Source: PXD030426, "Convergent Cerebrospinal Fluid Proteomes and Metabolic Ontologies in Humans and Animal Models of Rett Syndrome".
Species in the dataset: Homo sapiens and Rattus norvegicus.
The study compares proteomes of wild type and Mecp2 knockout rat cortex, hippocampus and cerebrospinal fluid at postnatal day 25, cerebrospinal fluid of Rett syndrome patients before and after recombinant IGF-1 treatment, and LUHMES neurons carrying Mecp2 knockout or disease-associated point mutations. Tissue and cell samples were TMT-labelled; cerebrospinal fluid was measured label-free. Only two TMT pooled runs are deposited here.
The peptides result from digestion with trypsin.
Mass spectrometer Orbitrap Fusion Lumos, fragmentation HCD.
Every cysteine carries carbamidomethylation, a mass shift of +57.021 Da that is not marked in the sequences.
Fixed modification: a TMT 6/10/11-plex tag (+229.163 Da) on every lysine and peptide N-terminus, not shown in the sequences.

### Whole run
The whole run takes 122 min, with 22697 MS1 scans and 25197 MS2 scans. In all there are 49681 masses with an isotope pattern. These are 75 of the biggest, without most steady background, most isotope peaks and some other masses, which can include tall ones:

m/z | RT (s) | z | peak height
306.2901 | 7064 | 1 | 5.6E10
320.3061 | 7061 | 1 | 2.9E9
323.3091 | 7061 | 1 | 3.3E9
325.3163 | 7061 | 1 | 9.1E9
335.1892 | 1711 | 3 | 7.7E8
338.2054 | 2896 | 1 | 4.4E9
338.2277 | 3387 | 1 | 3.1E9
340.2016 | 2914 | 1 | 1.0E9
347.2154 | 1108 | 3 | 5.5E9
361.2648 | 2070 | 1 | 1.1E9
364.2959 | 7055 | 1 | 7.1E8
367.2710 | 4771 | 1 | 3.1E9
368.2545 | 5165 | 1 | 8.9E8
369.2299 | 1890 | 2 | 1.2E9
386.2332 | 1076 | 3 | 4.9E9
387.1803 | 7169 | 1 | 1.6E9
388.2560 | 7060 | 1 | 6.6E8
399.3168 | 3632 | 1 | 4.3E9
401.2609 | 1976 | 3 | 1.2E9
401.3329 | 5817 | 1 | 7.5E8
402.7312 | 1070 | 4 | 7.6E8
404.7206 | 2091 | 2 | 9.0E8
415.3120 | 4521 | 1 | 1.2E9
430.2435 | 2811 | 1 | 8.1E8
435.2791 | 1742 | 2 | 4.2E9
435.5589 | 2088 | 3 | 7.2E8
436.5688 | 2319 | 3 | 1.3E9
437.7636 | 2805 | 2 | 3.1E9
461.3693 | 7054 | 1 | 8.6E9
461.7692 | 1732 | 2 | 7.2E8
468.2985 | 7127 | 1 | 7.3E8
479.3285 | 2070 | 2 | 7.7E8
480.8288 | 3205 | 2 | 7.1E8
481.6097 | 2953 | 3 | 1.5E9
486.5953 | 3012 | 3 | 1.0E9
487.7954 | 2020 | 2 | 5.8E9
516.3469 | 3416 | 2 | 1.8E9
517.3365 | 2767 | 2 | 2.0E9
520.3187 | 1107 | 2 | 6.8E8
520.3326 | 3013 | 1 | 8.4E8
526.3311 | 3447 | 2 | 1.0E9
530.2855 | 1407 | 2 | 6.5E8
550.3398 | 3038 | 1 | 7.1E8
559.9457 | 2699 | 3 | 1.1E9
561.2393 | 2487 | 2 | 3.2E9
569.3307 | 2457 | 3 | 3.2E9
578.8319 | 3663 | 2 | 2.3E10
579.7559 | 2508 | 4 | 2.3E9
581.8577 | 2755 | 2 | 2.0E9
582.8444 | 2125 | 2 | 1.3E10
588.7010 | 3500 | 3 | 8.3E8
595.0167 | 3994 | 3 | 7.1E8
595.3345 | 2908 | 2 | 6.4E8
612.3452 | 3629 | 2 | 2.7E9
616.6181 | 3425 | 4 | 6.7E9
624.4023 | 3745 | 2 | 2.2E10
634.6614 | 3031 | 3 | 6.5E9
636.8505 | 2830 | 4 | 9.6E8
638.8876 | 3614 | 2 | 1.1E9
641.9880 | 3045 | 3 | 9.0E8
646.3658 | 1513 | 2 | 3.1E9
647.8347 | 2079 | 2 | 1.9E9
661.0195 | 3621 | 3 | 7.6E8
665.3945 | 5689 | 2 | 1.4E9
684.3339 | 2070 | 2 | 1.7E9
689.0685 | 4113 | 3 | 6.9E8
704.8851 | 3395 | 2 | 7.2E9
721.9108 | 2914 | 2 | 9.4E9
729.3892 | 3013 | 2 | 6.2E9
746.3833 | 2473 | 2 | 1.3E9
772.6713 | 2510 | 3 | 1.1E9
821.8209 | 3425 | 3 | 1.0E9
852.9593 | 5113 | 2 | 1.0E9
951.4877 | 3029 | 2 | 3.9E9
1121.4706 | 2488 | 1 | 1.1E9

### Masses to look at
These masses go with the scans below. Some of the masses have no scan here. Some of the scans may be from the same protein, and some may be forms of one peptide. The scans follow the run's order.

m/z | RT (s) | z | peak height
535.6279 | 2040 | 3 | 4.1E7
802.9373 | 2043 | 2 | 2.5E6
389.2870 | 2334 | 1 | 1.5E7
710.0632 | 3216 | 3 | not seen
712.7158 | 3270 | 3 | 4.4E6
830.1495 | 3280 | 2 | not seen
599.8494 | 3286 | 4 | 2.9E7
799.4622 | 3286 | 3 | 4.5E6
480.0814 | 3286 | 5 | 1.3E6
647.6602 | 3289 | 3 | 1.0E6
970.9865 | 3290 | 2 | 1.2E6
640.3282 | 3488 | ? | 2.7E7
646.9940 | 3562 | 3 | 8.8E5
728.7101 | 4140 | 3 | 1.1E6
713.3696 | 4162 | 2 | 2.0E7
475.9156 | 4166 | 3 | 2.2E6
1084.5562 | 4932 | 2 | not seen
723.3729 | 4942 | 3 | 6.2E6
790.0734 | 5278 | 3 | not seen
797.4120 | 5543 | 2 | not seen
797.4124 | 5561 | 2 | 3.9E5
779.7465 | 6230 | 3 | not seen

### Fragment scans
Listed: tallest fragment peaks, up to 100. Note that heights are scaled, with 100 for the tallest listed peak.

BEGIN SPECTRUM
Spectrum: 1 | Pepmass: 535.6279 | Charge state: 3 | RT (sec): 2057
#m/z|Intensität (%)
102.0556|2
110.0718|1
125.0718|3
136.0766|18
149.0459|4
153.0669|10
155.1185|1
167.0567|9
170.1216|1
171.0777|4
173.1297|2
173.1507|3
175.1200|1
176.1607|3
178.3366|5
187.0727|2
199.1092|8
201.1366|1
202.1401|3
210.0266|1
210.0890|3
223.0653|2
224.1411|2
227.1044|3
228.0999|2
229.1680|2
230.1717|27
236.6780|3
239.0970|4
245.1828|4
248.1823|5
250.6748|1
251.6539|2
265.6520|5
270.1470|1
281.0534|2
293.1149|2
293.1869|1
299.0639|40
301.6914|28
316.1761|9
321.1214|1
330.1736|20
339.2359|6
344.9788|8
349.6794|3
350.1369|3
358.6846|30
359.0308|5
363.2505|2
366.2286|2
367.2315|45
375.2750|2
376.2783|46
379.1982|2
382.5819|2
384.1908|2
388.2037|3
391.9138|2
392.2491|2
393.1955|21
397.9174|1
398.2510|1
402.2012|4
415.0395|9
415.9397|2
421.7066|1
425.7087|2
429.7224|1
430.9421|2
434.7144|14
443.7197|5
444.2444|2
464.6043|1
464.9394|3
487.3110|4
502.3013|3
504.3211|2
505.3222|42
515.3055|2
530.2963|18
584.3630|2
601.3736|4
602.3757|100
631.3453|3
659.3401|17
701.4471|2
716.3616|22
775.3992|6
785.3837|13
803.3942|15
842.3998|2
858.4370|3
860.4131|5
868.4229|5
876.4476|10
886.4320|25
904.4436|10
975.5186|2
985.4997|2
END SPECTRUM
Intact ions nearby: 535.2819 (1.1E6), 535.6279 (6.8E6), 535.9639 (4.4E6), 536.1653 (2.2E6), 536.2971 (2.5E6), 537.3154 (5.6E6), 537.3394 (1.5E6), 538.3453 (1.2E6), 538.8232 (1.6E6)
Marked peaks:
mz,ion
376.2783,y1
505.3222,y2
602.3757,y3
301.6914,y3(2+)
701.4471,y4
367.2315,b1
530.2963,b2
265.6520,b2(2+)
659.3401,b3
330.1736,b3(2+)
716.3616,b4
358.6846,b4(2+)
803.3942,b5
402.2012,b5(2+)
904.4436,b6
487.3110,y2-18
584.3630,y3-18
349.6794,b4-18(2+)
785.3837,b5-18
393.1955,b5-18(2+)
886.4320,b6-18
443.7197,b6-18(2+)
985.4997,b7-18
339.2359,a1
502.3013,a2
631.3453,a3
775.3992,a5
876.4476,a6
187.0727,internal EG
199.1092,internal PE-28
227.1044,internal PE
293.1149,internal YE
350.1369,internal YEG
102.0556,immonium E
110.0718,immonium H
136.0766,immonium Y
230.1717,tag ion
Candidate peptides: {"HYEGSTVPEK": "99%"}
Source protein: Haptoglobin (HP, P00738, Homo sapiens)

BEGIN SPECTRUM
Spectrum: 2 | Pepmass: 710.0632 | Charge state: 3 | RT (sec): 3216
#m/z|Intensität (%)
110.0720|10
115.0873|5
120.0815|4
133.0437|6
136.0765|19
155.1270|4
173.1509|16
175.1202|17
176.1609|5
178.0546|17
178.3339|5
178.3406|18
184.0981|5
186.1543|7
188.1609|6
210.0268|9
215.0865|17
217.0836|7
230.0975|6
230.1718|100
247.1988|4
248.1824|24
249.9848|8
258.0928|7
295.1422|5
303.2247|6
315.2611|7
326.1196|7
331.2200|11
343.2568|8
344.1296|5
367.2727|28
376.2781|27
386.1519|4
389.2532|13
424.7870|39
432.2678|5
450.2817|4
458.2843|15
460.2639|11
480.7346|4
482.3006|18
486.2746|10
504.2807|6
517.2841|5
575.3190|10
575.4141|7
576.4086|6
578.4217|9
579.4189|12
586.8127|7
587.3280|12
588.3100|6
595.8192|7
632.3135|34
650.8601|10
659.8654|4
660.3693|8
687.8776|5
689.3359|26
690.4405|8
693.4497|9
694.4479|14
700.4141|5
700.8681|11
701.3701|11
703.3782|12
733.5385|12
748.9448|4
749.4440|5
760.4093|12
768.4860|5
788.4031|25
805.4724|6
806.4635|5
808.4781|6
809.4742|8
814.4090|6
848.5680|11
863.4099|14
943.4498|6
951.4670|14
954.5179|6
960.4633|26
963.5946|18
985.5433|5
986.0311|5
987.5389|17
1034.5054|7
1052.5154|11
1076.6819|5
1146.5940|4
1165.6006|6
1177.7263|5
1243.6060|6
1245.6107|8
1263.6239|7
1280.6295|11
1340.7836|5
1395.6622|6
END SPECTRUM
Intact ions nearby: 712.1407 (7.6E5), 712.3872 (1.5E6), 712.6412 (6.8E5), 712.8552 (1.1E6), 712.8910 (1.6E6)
Marked peaks:
mz,ion
376.2781,y1
733.5385,y2
367.2727,y2(2+)
848.5680,y3
424.7870,y3(2+)
963.5946,y4
482.3006,y4(2+)
1076.6819,y5
1177.7263,y6
1340.7836,y7
748.9448,y9(2+)
806.4635,y10(2+)
331.2200,b1
460.2639,b2
517.2841,b3
632.3135,b4
689.3359,b5
788.4031,b6
951.4670,b7
1052.5154,b8
1165.6006,b9
1280.6295,b10
1395.6622,b11
1034.5054,b8-18
303.2247,a1
432.2678,a2
760.4093,a6
136.0765,immonium Y
230.1718,tag ion
749.4440,y9(2+) isotope
Candidate peptides: {"TEGDGVYTLN[Deamidated]DKK": "99%"}
Source protein: Haptoglobin (HP, P00738, Homo sapiens) (or a close relative)

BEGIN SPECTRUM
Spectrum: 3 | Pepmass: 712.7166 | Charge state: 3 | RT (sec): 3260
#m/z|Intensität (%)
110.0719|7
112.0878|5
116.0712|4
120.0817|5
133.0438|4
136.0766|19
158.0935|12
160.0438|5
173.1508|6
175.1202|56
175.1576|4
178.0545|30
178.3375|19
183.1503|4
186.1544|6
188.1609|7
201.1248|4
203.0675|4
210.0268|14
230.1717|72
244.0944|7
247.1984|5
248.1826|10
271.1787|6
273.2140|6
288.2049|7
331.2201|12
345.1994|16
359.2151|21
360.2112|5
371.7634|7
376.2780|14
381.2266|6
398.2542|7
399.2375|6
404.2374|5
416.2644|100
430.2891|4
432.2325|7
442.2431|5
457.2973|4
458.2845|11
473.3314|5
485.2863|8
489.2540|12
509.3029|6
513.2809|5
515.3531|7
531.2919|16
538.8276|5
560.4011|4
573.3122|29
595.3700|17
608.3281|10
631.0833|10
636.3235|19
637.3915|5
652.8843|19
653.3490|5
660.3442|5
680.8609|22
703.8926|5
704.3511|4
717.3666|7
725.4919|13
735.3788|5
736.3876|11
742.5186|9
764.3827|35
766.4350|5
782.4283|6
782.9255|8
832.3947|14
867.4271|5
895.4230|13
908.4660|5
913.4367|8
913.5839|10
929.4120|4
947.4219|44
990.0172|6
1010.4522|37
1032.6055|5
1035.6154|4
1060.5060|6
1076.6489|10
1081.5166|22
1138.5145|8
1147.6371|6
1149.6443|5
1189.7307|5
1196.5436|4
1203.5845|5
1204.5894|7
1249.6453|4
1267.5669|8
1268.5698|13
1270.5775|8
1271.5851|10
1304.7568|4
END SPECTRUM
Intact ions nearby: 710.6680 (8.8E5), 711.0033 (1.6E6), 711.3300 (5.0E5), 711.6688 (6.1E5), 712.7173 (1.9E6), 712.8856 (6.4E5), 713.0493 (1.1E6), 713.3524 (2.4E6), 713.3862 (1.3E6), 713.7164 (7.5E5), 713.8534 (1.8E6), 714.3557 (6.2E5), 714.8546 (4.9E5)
Marked peaks:
mz,ion
175.1202,y1
742.5186,y4
371.7634,y4(2+)
913.5839,y6
457.2973,y6(2+)
1076.6489,y7
538.8276,y7(2+)
1189.7307,y8
595.3700,y8(2+)
1304.7568,y9
652.8843,y9(2+)
782.4283,y12(2+)
359.2151,b1
458.2845,b2
573.3122,b3
660.3442,b4
717.3666,b5
832.3947,b6
947.4219,b7
1060.5060,b8
158.0935,y1-17
515.3531,y2-17
725.4919,y4-17
929.4120,b7-18
331.2201,a1
430.2891,a2
112.0878,immonium R-17
136.0766,immonium Y
230.1717,tag ion
782.9255,y12(2+) isotope
Candidate peptides: {"EVDSGN[Deamidated]DIYGNPIKR": "99%"}
Source protein: Metalloproteinase inhibitor 2 (TIMP2, P16035, Homo sapiens)

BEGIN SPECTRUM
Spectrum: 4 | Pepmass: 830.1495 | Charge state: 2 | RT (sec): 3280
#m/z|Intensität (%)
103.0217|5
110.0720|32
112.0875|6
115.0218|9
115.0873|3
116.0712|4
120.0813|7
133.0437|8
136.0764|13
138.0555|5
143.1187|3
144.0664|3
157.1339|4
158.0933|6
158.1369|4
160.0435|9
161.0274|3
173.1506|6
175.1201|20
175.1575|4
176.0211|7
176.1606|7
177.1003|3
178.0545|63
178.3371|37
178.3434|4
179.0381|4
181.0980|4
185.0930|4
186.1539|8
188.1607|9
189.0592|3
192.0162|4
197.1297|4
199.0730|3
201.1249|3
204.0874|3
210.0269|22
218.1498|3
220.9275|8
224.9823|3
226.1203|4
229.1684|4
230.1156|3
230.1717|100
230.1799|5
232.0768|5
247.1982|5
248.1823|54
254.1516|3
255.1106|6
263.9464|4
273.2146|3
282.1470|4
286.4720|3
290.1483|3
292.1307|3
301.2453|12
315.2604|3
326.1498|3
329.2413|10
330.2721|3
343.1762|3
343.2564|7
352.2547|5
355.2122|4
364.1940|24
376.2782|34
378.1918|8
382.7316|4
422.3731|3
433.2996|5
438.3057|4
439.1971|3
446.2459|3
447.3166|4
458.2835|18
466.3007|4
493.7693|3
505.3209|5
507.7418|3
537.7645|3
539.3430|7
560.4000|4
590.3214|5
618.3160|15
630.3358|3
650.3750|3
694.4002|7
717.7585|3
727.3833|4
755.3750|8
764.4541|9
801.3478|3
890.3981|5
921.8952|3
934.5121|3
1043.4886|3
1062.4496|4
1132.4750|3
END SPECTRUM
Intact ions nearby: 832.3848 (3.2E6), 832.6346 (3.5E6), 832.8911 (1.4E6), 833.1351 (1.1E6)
Marked peaks: -
Candidate peptides: no reliable match

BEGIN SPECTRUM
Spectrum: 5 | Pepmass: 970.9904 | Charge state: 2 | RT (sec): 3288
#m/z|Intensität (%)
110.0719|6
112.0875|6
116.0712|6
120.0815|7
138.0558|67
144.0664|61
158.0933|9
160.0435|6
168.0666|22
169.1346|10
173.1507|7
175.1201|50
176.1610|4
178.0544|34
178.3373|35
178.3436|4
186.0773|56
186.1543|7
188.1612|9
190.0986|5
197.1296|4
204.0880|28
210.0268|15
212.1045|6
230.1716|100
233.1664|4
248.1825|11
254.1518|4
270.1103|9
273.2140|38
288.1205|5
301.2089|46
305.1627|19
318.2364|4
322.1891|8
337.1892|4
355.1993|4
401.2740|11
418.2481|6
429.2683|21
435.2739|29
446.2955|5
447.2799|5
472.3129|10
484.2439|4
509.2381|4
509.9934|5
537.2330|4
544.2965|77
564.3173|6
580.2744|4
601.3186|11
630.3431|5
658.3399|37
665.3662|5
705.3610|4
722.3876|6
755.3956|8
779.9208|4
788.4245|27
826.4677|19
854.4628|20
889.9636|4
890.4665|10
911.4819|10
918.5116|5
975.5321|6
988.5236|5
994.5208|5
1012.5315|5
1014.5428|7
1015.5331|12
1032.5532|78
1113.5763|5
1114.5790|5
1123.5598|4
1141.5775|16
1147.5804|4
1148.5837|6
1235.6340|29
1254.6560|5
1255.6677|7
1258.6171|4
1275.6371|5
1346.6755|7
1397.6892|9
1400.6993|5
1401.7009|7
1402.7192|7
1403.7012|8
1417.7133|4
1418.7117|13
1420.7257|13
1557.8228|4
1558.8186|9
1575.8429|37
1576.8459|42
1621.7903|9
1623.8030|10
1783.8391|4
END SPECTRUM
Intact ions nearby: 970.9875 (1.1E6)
Marked peaks:
mz,ion
175.1201,y1
322.1891,y2
435.2739,y3
564.3173,y4
665.3662,y5
722.3876,y6
918.5116,y8
975.5321,y9
1032.5532,y10
1147.5804,y11
1275.6371,y12
301.2089,b1
429.2683,b2
544.2965,b3
601.3186,b4
658.3399,b5
755.3956,b6
854.4628,b7
911.4819,b8
1012.5315,b9
1141.5775,b10
1254.6560,b11
158.0933,y1-17
305.1627,y2-17
418.2481,y3-17
705.3610,y6-17
1014.5428,y10-18
1015.5331,y10-17
1258.6171,y12-17
994.5208,b9-18
1123.5598,b10-18
273.2140,a1
401.2740,a2
630.3431,a5
826.4677,a7
1113.5763,a10
138.0558,HexNAc fragment oxonium
144.0664,HexNAc fragment oxonium
168.0666,HexNAc-2H2O oxonium
186.0773,HexNAc-H2O oxonium
204.0880,HexNAc oxonium
788.4245,Y0(2+)
889.9636,Y1(2+)
1575.8429,Y0
169.1346,internal PV-28
197.1296,internal PV
212.1045,internal GGP
254.1518,internal GPV
270.1103,internal GTE-18
288.1205,internal GTE
355.1993,internal PVGT
484.2439,internal PVGTE
112.0875,immonium R-17
120.0815,immonium F
230.1716,tag ion
1114.5790,a10 isotope
1255.6677,b11 isotope
1576.8459,Y0 isotope
Candidate peptides: {"AQDGGPVGT[Glycan:O-HexNAc1Hex1]ELFR": "90%"}
Source protein: Fractalkine (CX3CL1, P78423, Homo sapiens)

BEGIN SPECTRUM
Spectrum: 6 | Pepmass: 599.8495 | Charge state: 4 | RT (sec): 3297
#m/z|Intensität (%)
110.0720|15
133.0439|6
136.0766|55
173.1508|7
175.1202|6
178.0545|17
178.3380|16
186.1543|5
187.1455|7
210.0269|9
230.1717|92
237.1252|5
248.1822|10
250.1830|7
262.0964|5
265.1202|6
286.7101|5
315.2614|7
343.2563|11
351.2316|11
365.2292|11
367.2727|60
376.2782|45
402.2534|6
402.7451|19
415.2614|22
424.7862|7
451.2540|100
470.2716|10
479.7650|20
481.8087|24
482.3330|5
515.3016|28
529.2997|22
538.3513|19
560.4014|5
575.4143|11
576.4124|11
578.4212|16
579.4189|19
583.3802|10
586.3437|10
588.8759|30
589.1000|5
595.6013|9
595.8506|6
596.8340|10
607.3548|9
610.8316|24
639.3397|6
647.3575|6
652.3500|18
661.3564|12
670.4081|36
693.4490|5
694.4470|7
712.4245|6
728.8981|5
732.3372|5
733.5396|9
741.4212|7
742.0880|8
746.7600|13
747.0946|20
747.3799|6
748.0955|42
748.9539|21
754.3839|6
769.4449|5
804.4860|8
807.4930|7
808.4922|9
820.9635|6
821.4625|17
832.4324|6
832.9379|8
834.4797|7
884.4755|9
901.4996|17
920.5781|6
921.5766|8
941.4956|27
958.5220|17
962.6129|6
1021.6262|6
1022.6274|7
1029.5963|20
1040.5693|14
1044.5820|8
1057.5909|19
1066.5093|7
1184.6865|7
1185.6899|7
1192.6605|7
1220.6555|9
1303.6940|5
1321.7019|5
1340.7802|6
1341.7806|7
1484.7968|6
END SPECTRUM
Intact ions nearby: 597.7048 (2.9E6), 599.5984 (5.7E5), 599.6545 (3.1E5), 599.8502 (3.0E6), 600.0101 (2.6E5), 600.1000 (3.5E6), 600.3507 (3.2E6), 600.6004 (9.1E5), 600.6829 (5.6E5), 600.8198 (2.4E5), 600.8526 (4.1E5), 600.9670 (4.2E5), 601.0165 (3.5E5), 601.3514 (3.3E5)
Compared with scan 2, the neutral mass is about 268.20 Da heavier. The peaks in common include that scan's y1, y2, y2(2+) and y3(2+).
Marked peaks:
mz,ion
376.2782,y1
733.5396,y2
367.2727,y2(2+)
424.7862,y3(2+)
962.6129,y4
481.8087,y4(2+)
538.3513,y5(2+)
588.8759,y6(2+)
670.4081,y7(2+)
834.4797,y11(2+)
343.2563,b1
250.1830,b2(2+)
365.2292,b4(2+)
901.4996,b6
451.2540,b6(2+)
958.5220,b7
479.7650,b7(2+)
1057.5909,b8
529.2997,b8(2+)
1220.6555,b9
610.8316,b9(2+)
1321.7019,b10
661.3564,b10(2+)
832.4324,b13(2+)
482.3330,b2-17
583.3802,b3-17
712.4245,b4-17
769.4449,b5-17
884.4755,b6-17
941.4956,b7-17
1040.5693,b8-17
1303.6940,b10-18
652.3500,b10-18(2+)
315.2614,a1
1029.5963,a8
1192.6605,a9
595.6013,parent-17(4+)
237.1252,internal YT-28
265.1202,internal YT
136.0766,immonium Y
230.1717,tag ion
595.8506,parent-17(4+) isotope
832.9379,b13(2+) isotope
Candidate peptides: {"LRTEGDGVYTLNDKK": "99%"}
Source protein: Haptoglobin (HP, P00738, Homo sapiens) (or a close relative)

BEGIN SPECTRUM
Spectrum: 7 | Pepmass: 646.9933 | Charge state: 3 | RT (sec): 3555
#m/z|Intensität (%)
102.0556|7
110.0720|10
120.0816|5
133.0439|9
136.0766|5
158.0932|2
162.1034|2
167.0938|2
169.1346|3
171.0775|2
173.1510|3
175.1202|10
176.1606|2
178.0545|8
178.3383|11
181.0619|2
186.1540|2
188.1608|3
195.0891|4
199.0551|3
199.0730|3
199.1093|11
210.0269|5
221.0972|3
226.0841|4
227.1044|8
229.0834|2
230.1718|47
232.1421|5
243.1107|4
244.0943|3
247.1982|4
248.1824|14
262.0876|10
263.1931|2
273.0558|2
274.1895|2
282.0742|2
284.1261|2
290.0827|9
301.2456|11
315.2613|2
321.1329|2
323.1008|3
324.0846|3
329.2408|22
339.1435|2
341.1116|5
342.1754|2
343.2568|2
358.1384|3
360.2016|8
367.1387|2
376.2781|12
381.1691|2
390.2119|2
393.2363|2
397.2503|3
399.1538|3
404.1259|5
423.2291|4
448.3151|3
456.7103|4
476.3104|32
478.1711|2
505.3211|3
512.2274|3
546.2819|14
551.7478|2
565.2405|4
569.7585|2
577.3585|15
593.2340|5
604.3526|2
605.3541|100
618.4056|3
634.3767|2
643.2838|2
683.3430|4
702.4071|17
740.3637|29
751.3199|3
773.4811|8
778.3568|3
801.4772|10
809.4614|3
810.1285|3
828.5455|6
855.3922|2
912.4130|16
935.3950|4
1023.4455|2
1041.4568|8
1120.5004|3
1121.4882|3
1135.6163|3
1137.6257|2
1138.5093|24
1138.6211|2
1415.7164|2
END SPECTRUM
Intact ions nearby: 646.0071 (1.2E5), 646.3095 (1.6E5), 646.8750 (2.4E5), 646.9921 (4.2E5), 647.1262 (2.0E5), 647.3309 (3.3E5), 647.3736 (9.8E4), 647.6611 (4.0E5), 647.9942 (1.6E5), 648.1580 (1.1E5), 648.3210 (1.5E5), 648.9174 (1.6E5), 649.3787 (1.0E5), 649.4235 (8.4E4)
Marked peaks:
mz,ion
175.1202,y1
232.1421,y2
360.2016,y3
546.2819,y4
683.3430,y5
342.1754,y5(2+)
740.3637,y6
855.3922,y7
912.4130,y8
456.7103,y8(2+)
1041.4568,y9
1138.5093,y10
569.7585,y10(2+)
329.2408,b1
476.3104,b2
605.3541,b3
702.4071,b4
801.4772,b5
158.0932,y1-17
1023.4455,y9-18
512.2274,y9-18(2+)
1120.5004,y10-18
1121.4882,y10-17
301.2456,a1
448.3151,a2
577.3585,a3
773.4811,a5
167.0938,internal GH-28
195.0891,internal GH
199.1093,internal EP-28
227.1044,internal EP
284.1261,internal PEG
367.1387,internal GDGH
381.1691,internal GHW
399.1538,internal PEGD
423.2291,internal EPVP
593.2340,internal PEGDGH
102.0556,immonium E
110.0720,immonium H
120.0816,immonium F
230.1718,tag ion
Candidate peptides: {"VFEPVPEGDGHWQGR": "99%"}
Source protein: Meteorin-like protein (METRNL, Q641Q3, Homo sapiens)

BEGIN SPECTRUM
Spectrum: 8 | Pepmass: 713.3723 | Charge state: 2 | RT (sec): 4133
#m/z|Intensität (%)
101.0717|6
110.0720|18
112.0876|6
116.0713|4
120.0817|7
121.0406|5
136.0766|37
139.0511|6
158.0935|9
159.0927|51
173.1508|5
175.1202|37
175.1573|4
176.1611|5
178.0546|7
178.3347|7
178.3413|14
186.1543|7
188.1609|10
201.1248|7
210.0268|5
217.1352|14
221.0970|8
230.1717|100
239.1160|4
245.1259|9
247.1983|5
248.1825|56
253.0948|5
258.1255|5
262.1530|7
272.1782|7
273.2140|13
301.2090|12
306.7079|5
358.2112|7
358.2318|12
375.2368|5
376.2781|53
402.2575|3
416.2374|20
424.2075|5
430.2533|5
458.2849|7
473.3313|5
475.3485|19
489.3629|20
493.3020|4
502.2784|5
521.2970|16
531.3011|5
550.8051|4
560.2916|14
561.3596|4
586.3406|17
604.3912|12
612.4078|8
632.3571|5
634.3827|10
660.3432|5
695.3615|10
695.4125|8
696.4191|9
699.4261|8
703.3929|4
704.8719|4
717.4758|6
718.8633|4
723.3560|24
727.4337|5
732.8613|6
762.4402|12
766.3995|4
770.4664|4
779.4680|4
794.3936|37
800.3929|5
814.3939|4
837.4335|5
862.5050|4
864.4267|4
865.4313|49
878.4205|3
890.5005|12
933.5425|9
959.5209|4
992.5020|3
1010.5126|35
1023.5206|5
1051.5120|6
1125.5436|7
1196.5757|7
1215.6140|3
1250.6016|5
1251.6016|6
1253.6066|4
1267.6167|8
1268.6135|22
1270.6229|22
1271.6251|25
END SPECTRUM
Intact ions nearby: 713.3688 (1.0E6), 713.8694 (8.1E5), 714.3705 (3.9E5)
Marked peaks:
mz,ion
175.1202,y1
262.1530,y2
375.2368,y3
632.3571,y5
703.3929,y6
1010.5126,y9
1125.5436,y10
301.2090,b1
416.2374,b2
560.2916,b4
723.3560,b5
794.3936,b6
865.4313,b7
1051.5120,b8
158.0935,y1-17
245.1259,y2-17
358.2112,y3-17
992.5020,y9-18
273.2140,a1
695.3615,a5
766.3995,a6
837.4335,a7
1023.5206,a8
112.0876,immonium R-17
136.0766,immonium Y
159.0927,immonium W
230.1717,tag ion
Candidate peptides: {"ADGSYAAWLSR": "99%"}
Source protein: Complement C4-A (C4A, P0C0L4, Homo sapiens) (or a close relative)

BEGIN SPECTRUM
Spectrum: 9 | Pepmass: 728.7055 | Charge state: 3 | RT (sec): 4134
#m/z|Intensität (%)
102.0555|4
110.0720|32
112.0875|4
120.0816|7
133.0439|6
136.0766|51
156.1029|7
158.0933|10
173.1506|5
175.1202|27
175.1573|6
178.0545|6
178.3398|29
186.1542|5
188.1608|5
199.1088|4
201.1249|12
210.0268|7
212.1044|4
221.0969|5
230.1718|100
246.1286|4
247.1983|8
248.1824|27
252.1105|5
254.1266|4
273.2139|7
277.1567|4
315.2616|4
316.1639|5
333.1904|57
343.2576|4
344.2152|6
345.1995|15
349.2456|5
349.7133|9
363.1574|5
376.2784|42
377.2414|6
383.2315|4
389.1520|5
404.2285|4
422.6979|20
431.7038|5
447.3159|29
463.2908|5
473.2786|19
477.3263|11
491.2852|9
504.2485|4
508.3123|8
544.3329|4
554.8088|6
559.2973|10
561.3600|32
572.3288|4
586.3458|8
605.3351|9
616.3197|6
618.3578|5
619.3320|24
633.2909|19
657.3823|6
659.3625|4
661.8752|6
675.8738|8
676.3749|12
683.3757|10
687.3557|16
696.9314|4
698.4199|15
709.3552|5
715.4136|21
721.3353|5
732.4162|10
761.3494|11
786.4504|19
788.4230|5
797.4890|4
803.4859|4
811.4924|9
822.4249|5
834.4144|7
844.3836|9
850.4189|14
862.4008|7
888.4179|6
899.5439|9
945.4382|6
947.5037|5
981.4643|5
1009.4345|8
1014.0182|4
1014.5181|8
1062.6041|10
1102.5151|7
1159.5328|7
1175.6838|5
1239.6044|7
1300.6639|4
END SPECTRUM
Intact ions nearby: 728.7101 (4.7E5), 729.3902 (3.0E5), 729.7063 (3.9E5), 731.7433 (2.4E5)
Marked peaks:
mz,ion
175.1202,y1
333.1904,y3
404.2285,y4
618.3578,y6
715.4136,y7
786.4504,y8
899.5439,y9
1062.6041,y10
1175.6838,y11
504.2485,b3
633.2909,b4
761.3494,b5
862.4008,b6
1009.4345,b7
158.0933,y1-17
316.1639,y3-17
844.3836,b6-18
945.4382,b7-64
383.2315,internal LAPT
102.0555,immonium E
112.0875,immonium R-17
133.0439,immonium C(cam)
136.0766,immonium Y
230.1718,tag ion
Candidate peptides: {"GCGEQTM[Oxidation]IYLAPTLAASR": "99%"}
Source protein: Complement C4-A (C4A, P0C0L4, Homo sapiens) (or a close relative)

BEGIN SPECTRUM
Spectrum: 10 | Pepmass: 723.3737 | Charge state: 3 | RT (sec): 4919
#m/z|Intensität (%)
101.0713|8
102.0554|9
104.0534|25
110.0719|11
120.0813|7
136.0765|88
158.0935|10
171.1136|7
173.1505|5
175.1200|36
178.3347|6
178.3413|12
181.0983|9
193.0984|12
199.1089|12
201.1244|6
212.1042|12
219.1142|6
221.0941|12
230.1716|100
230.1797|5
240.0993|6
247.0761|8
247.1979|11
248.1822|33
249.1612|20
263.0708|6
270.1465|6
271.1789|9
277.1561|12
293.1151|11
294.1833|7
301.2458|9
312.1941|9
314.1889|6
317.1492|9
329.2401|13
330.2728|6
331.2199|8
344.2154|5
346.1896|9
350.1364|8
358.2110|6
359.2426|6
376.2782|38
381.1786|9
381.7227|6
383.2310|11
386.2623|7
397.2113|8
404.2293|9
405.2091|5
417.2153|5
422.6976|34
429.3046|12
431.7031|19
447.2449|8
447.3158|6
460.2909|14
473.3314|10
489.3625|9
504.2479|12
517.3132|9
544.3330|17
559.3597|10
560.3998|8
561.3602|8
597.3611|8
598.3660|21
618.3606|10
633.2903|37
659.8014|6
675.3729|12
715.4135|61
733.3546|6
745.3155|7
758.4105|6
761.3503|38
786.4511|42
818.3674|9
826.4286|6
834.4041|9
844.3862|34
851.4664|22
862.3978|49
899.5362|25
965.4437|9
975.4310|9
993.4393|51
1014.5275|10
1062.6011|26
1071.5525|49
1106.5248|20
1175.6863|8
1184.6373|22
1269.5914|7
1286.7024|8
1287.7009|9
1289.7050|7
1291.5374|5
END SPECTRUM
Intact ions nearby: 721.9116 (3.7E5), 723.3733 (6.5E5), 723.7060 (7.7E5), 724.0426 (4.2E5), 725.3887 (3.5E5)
Against scan 9, the neutral mass is about 16.00 Da lighter. Shared peaks include scan 9's y1, y4, y6, y7, y8, y9, y10 and y11. Moved by the same mass: scan 9's b7 to 993.4393.
Marked peaks:
mz,ion
175.1200,y1
404.2293,y4
517.3132,y5
618.3606,y6
715.4135,y7
358.2110,y7(2+)
786.4511,y8
899.5362,y9
1062.6011,y10
1175.6863,y11
504.2479,b3
633.2903,b4
761.3503,b5
862.3978,b6
993.4393,b7
1106.5248,b8
1269.5914,b9
158.0935,y1-17
1289.7050,y12-17
844.3862,b6-18
975.4310,b7-18
733.3546,a5
834.4041,a6
965.4437,a7
171.1136,internal PT-28
181.0983,internal PT-18
199.1089,internal PT
249.1612,internal IY-28
270.1465,internal APT
277.1561,internal IY
294.1833,internal PTL-18
312.1941,internal PTL
383.2310,internal LAPT
101.0713,immonium Q
102.0554,immonium E
104.0534,immonium M
136.0765,immonium Y
230.1716,tag ion
Candidate peptides: {"GCGEQTMIYLAPTLAASR": "99%"}
Source protein: Complement C4-A (C4A, P0C0L4, Homo sapiens) (or a close relative)

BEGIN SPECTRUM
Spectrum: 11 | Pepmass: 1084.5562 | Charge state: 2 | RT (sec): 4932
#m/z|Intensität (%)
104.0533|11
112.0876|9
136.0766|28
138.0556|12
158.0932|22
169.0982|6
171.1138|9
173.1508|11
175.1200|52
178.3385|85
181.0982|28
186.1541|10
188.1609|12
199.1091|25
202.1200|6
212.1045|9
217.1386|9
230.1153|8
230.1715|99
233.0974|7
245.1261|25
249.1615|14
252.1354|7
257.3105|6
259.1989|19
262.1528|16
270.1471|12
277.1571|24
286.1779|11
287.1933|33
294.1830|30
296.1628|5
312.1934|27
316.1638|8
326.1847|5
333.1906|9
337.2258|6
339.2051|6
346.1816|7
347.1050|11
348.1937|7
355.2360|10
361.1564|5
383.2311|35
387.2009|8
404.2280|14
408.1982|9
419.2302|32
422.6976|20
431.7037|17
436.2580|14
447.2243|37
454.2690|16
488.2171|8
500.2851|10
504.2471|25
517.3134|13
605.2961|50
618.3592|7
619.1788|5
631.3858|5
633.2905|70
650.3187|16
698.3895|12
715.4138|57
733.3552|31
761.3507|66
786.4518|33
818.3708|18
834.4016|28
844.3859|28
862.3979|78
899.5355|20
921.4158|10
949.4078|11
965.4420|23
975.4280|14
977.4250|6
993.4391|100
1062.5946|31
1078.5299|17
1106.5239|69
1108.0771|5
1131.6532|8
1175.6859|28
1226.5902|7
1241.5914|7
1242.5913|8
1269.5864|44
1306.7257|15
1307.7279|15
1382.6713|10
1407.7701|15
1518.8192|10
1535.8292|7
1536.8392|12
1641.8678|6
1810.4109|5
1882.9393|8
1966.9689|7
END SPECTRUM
Same neutral mass as scan 10, in a different charge state and at about the same time. The peaks in common include that scan's y4, y5, y6, y7, y8, y9, y10 and y11.
Marked peaks:
mz,ion
175.1200,y1
262.1528,y2
333.1906,y3
404.2280,y4
517.3134,y5
618.3592,y6
715.4138,y7
786.4518,y8
899.5355,y9
1062.5946,y10
1175.6859,y11
1306.7257,y12
1407.7701,y13
1535.8292,y14
287.1933,b1
447.2243,b2
504.2471,b3
633.2905,b4
761.3507,b5
862.3979,b6
993.4391,b7
1106.5239,b8
1269.5864,b9
1382.6713,b10
158.0932,y1-17
245.1261,y2-17
316.1638,y3-17
387.2009,y4-17
500.2851,y5-17
698.3895,y7-17
1518.8192,y14-17
844.3859,b6-18
975.4280,b7-18
259.1989,a1
419.2302,a2
605.2961,a4
733.3552,a5
834.4016,a6
965.4420,a7
1078.5299,a8
1241.5914,a9
169.0982,internal AP
171.1138,internal PT-28
181.0982,internal PT-18
199.1091,internal PT
202.1200,internal QT-28
212.1045,internal QT-18
230.1153,internal QT
233.0974,internal TM
249.1615,internal IY-28
252.1354,internal APT-18
270.1471,internal APT
277.1571,internal IY
286.1779,internal TLA
294.1830,internal PTL-18
312.1934,internal PTL
346.1816,internal TMI
347.1050,internal CGE
348.1937,internal YLA
361.1564,internal QTM
383.2311,internal LAPT
408.1982,internal MIY
454.2690,internal PTLAA
104.0533,immonium M
112.0876,immonium R-17
136.0766,immonium Y
230.1715,tag ion
1242.5913,a9 isotope
1307.7279,y12 isotope
1536.8392,y14 isotope
Candidate peptides: {"GCGEQTMIYLAPTLAASR": "99%"}
Source protein: Complement C4-A (C4A, P0C0L4, Homo sapiens) (or a close relative)

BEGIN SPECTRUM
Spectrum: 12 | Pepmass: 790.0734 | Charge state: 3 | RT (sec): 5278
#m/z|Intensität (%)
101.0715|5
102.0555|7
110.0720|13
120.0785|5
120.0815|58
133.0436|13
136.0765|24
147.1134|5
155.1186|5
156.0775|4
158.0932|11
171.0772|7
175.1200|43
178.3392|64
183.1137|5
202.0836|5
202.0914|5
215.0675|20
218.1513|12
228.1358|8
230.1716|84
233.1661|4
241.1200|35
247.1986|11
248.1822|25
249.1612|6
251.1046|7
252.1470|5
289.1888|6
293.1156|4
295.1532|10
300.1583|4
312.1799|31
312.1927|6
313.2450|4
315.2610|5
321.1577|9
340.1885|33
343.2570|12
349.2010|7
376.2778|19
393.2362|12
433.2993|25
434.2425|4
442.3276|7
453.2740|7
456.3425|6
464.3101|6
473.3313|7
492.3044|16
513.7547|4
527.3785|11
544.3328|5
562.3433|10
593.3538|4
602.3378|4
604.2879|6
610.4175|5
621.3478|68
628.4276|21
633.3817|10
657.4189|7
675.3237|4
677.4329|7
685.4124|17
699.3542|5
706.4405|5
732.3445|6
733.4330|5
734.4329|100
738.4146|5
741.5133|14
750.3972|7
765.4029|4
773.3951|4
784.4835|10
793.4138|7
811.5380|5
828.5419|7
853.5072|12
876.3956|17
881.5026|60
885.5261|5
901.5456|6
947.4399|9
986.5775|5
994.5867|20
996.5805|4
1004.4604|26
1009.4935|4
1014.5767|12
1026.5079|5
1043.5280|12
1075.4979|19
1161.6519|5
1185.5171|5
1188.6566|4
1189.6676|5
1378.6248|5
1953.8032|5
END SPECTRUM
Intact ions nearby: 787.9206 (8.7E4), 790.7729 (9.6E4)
Marked peaks:
mz,ion
376.2778,y1
433.2993,y2
562.3433,y3
633.3817,y4
793.4138,y5
343.2570,b1
456.3425,b2
527.3785,b3
628.4276,b4
741.5133,b5
901.5456,b6
1188.6566,b9
544.3328,y3-18
610.4175,b4-18
315.2610,a1
101.0715,immonium Q
102.0555,immonium E
133.0436,immonium C(cam)
230.1716,tag ion
1189.6676,b9 isotope
Candidate peptides: {"LLATLCSAEVCQCAEGK": "90%"}
Source protein: Complement C4-A (C4A, P0C0L4, Homo sapiens) (or a close relative)
Another precursor seems to contribute: YVELFLNSTAGASGGAYEHR/3 at m/z 791.07, with y1 175.1200, y2 312.1799, b2 492.3044, y4 604.2879, b3 621.3478, y5 675.3237, y6 732.3445, b4 734.4329, b5 881.5026, y9 947.4399, b6 994.5867, y10 1004.4604, y11 1075.4979

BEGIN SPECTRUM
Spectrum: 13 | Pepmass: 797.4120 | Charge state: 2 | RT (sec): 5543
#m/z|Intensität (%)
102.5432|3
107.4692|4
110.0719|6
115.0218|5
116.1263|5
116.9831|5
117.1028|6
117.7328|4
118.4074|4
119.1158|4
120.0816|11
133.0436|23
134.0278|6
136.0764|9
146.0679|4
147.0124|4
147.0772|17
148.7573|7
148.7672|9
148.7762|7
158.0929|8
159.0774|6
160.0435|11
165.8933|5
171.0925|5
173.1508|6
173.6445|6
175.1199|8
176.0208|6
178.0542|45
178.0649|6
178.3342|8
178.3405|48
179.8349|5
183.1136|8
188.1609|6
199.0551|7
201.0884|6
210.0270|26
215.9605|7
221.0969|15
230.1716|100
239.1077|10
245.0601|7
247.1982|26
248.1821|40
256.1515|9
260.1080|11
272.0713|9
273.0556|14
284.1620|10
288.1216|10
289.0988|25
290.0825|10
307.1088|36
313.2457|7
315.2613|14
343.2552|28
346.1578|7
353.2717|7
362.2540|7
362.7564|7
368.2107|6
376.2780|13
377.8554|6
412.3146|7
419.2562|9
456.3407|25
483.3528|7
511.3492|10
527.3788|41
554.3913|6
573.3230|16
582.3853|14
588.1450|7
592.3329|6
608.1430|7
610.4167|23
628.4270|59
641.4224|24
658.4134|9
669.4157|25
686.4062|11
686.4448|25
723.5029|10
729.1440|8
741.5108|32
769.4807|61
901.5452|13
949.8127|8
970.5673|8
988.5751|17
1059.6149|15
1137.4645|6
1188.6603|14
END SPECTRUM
Compared with scan 12, this peptide measures about 774.39 Da lighter. Recurring here: that scan's b1, b2, b3, b4, b5, b6 and b9.
Marked peaks:
mz,ion
147.0772,y1
307.1088,y2
343.2552,b1
456.3407,b2
527.3788,b3
628.4270,b4
741.5108,b5
901.5452,b6
988.5751,b7
1059.6149,b8
1188.6603,b9
289.0988,y2-18
290.0825,y2-17
610.4167,b4-18
723.5029,b5-18
970.5673,b7-18
315.2613,a1
288.1216,internal SAE
133.0436,immonium C(cam)
230.1716,tag ion
Candidate peptides: {"LLATLCSAEVCQ": "99%"}
Source protein: Complement C4-A (C4A, P0C0L4, Homo sapiens) (or a close relative)

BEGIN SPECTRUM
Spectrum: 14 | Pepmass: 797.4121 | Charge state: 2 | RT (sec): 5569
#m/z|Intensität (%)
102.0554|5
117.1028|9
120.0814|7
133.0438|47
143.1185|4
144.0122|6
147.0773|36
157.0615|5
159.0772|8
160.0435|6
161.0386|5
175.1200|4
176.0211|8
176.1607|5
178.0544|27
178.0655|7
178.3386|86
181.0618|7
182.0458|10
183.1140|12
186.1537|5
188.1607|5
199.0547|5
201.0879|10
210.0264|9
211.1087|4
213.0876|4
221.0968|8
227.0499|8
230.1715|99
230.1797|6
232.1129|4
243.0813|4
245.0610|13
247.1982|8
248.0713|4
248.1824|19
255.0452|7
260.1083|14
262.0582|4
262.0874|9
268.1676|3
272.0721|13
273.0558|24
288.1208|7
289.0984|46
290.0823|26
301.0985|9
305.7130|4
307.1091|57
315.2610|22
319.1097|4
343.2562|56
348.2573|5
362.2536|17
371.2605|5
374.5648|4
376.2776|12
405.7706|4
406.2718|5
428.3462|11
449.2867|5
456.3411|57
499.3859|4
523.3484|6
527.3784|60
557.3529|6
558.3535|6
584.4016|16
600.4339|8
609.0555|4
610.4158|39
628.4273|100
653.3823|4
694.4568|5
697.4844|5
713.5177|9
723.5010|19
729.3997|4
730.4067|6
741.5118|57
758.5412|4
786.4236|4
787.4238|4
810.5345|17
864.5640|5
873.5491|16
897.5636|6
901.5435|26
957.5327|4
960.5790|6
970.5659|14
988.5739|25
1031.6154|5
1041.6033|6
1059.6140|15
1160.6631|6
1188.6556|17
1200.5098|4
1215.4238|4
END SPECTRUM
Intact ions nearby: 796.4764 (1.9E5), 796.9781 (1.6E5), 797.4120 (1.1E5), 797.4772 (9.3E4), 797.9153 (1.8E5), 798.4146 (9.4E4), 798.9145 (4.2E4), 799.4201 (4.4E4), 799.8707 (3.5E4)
Same precursor as scan 13 and at about the same time. Shared peaks include that scan's b4, b5, b6, b7, b8, b9, y1 and y2.
Marked peaks:
mz,ion
147.0773,y1
307.1091,y2
343.2562,b1
456.3411,b2
527.3784,b3
628.4273,b4
741.5118,b5
901.5435,b6
988.5739,b7
1059.6140,b8
1188.6556,b9
289.0984,y2-18
290.0823,y2-17
610.4158,b4-18
723.5010,b5-18
970.5659,b7-18
1041.6033,b8-18
315.2610,a1
428.3462,a2
499.3859,a3
600.4339,a4
713.5177,a5
873.5491,a6
960.5790,a7
1031.6154,a8
1160.6631,a9
159.0772,internal SA
201.0879,internal AE
232.1129,internal VC-28
248.0713,internal CS
260.1083,internal VC
288.1208,internal SAE
301.0985,internal CSA-18
319.1097,internal CSA
102.0554,immonium E
133.0438,immonium C(cam)
230.1715,tag ion
Candidate peptides: {"LLATLCSAEVCQ": "99%"}
Source protein: Complement C4-A (C4A, P0C0L4, Homo sapiens) (or a close relative)

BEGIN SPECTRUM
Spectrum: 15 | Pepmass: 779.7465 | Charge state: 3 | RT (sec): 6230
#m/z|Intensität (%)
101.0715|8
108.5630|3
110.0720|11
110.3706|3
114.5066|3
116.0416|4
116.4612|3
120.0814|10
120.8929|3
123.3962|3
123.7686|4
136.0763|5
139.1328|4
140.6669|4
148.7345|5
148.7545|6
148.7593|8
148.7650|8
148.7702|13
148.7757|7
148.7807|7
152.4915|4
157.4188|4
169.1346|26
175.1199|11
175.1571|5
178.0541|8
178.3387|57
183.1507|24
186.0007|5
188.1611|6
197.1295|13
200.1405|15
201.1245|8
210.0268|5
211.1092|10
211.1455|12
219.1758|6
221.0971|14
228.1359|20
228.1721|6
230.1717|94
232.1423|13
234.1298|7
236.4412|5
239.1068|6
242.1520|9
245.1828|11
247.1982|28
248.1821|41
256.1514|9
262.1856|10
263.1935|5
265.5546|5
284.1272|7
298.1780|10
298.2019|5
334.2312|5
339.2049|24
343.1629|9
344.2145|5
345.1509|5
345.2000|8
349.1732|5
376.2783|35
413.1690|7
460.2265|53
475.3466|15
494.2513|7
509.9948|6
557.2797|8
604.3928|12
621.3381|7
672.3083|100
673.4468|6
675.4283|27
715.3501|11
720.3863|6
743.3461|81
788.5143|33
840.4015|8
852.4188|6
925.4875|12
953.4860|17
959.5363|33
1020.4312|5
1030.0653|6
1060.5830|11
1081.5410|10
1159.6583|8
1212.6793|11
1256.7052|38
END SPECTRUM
Marked peaks:
mz,ion
175.1199,y1
232.1423,y2
621.3381,y5
959.5363,y8
1060.5830,y9
1159.6583,y10
1256.7052,y11
345.2000,b1
460.2265,b2
557.2797,b3
672.3083,b4
743.3461,b5
840.4015,b6
953.4860,b7
1081.5410,b8
715.3501,a5
925.4875,a7
284.1272,internal PDA
298.1780,internal PVT
339.2049,internal PLQ
101.0715,immonium Q
120.0814,immonium F
230.1717,tag ion
Candidate peptides: {"DDPDAPLQPVTPLQLFEGR": "99%"}
Source protein: Complement C4-A (C4A, P0C0L4, Homo sapiens) (or a close relative)

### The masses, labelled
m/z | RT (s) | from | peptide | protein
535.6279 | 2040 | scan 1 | HYEGSTVPEK | HP
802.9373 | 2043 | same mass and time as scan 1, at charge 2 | HYEGSTVPEK | HP
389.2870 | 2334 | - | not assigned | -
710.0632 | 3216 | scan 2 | TEGDGVYTLN[Deamidated]DKK | HP (or a close relative)
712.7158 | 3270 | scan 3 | EVDSGN[Deamidated]DIYGNPIKR | TIMP2
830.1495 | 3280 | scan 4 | not assigned | -
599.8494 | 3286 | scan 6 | LRTEGDGVYTLNDKK | HP (or a close relative)
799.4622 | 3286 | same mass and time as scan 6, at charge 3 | LRTEGDGVYTLNDKK | HP (or a close relative)
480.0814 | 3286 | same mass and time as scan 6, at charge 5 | LRTEGDGVYTLNDKK | HP (or a close relative)
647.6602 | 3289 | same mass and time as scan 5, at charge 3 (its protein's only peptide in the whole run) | AQDGGPVGT[Glycan:O-HexNAc1Hex1]ELFR | CX3CL1 (rests on one peptide)
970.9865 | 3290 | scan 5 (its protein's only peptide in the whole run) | AQDGGPVGT[Glycan:O-HexNAc1Hex1]ELFR | CX3CL1 (rests on one peptide)
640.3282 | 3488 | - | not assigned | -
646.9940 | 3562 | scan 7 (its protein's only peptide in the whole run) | VFEPVPEGDGHWQGR | METRNL (rests on one peptide)
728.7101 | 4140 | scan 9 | GCGEQTM[Oxidation]IYLAPTLAASR | C4A (or a close relative)
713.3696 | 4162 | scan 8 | ADGSYAAWLSR | C4A (or a close relative)
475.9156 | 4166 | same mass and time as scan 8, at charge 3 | ADGSYAAWLSR | C4A (or a close relative)
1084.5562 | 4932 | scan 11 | GCGEQTMIYLAPTLAASR | C4A (or a close relative)
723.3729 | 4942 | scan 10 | GCGEQTMIYLAPTLAASR | C4A (or a close relative)
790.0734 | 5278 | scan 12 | LLATLCSAEVCQCAEGK | C4A (or a close relative)
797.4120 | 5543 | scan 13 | LLATLCSAEVCQ | C4A (or a close relative)
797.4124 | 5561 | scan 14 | LLATLCSAEVCQ | C4A (or a close relative)
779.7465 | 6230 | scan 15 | DDPDAPLQPVTPLQLFEGR | C4A (or a close relative)

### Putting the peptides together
- Scans 1, 2 and 6: 3 peptides of Haptoglobin (HP, P00738, Homo sapiens). These scans cover residues 58-72 and 312-321 of its 406 residues. 2 of the peptides could also come from a close relative.
- Scans 8, 9, 10, 11, 12, 13, 14 and 15: 5 peptides of Complement C4-A (C4A, P0C0L4, Homo sapiens). These scans cover residues 1009-1026, 1062-1072, 1429-1447 and 1578-1594 of its 1744 residues. Each could also come from a close relative.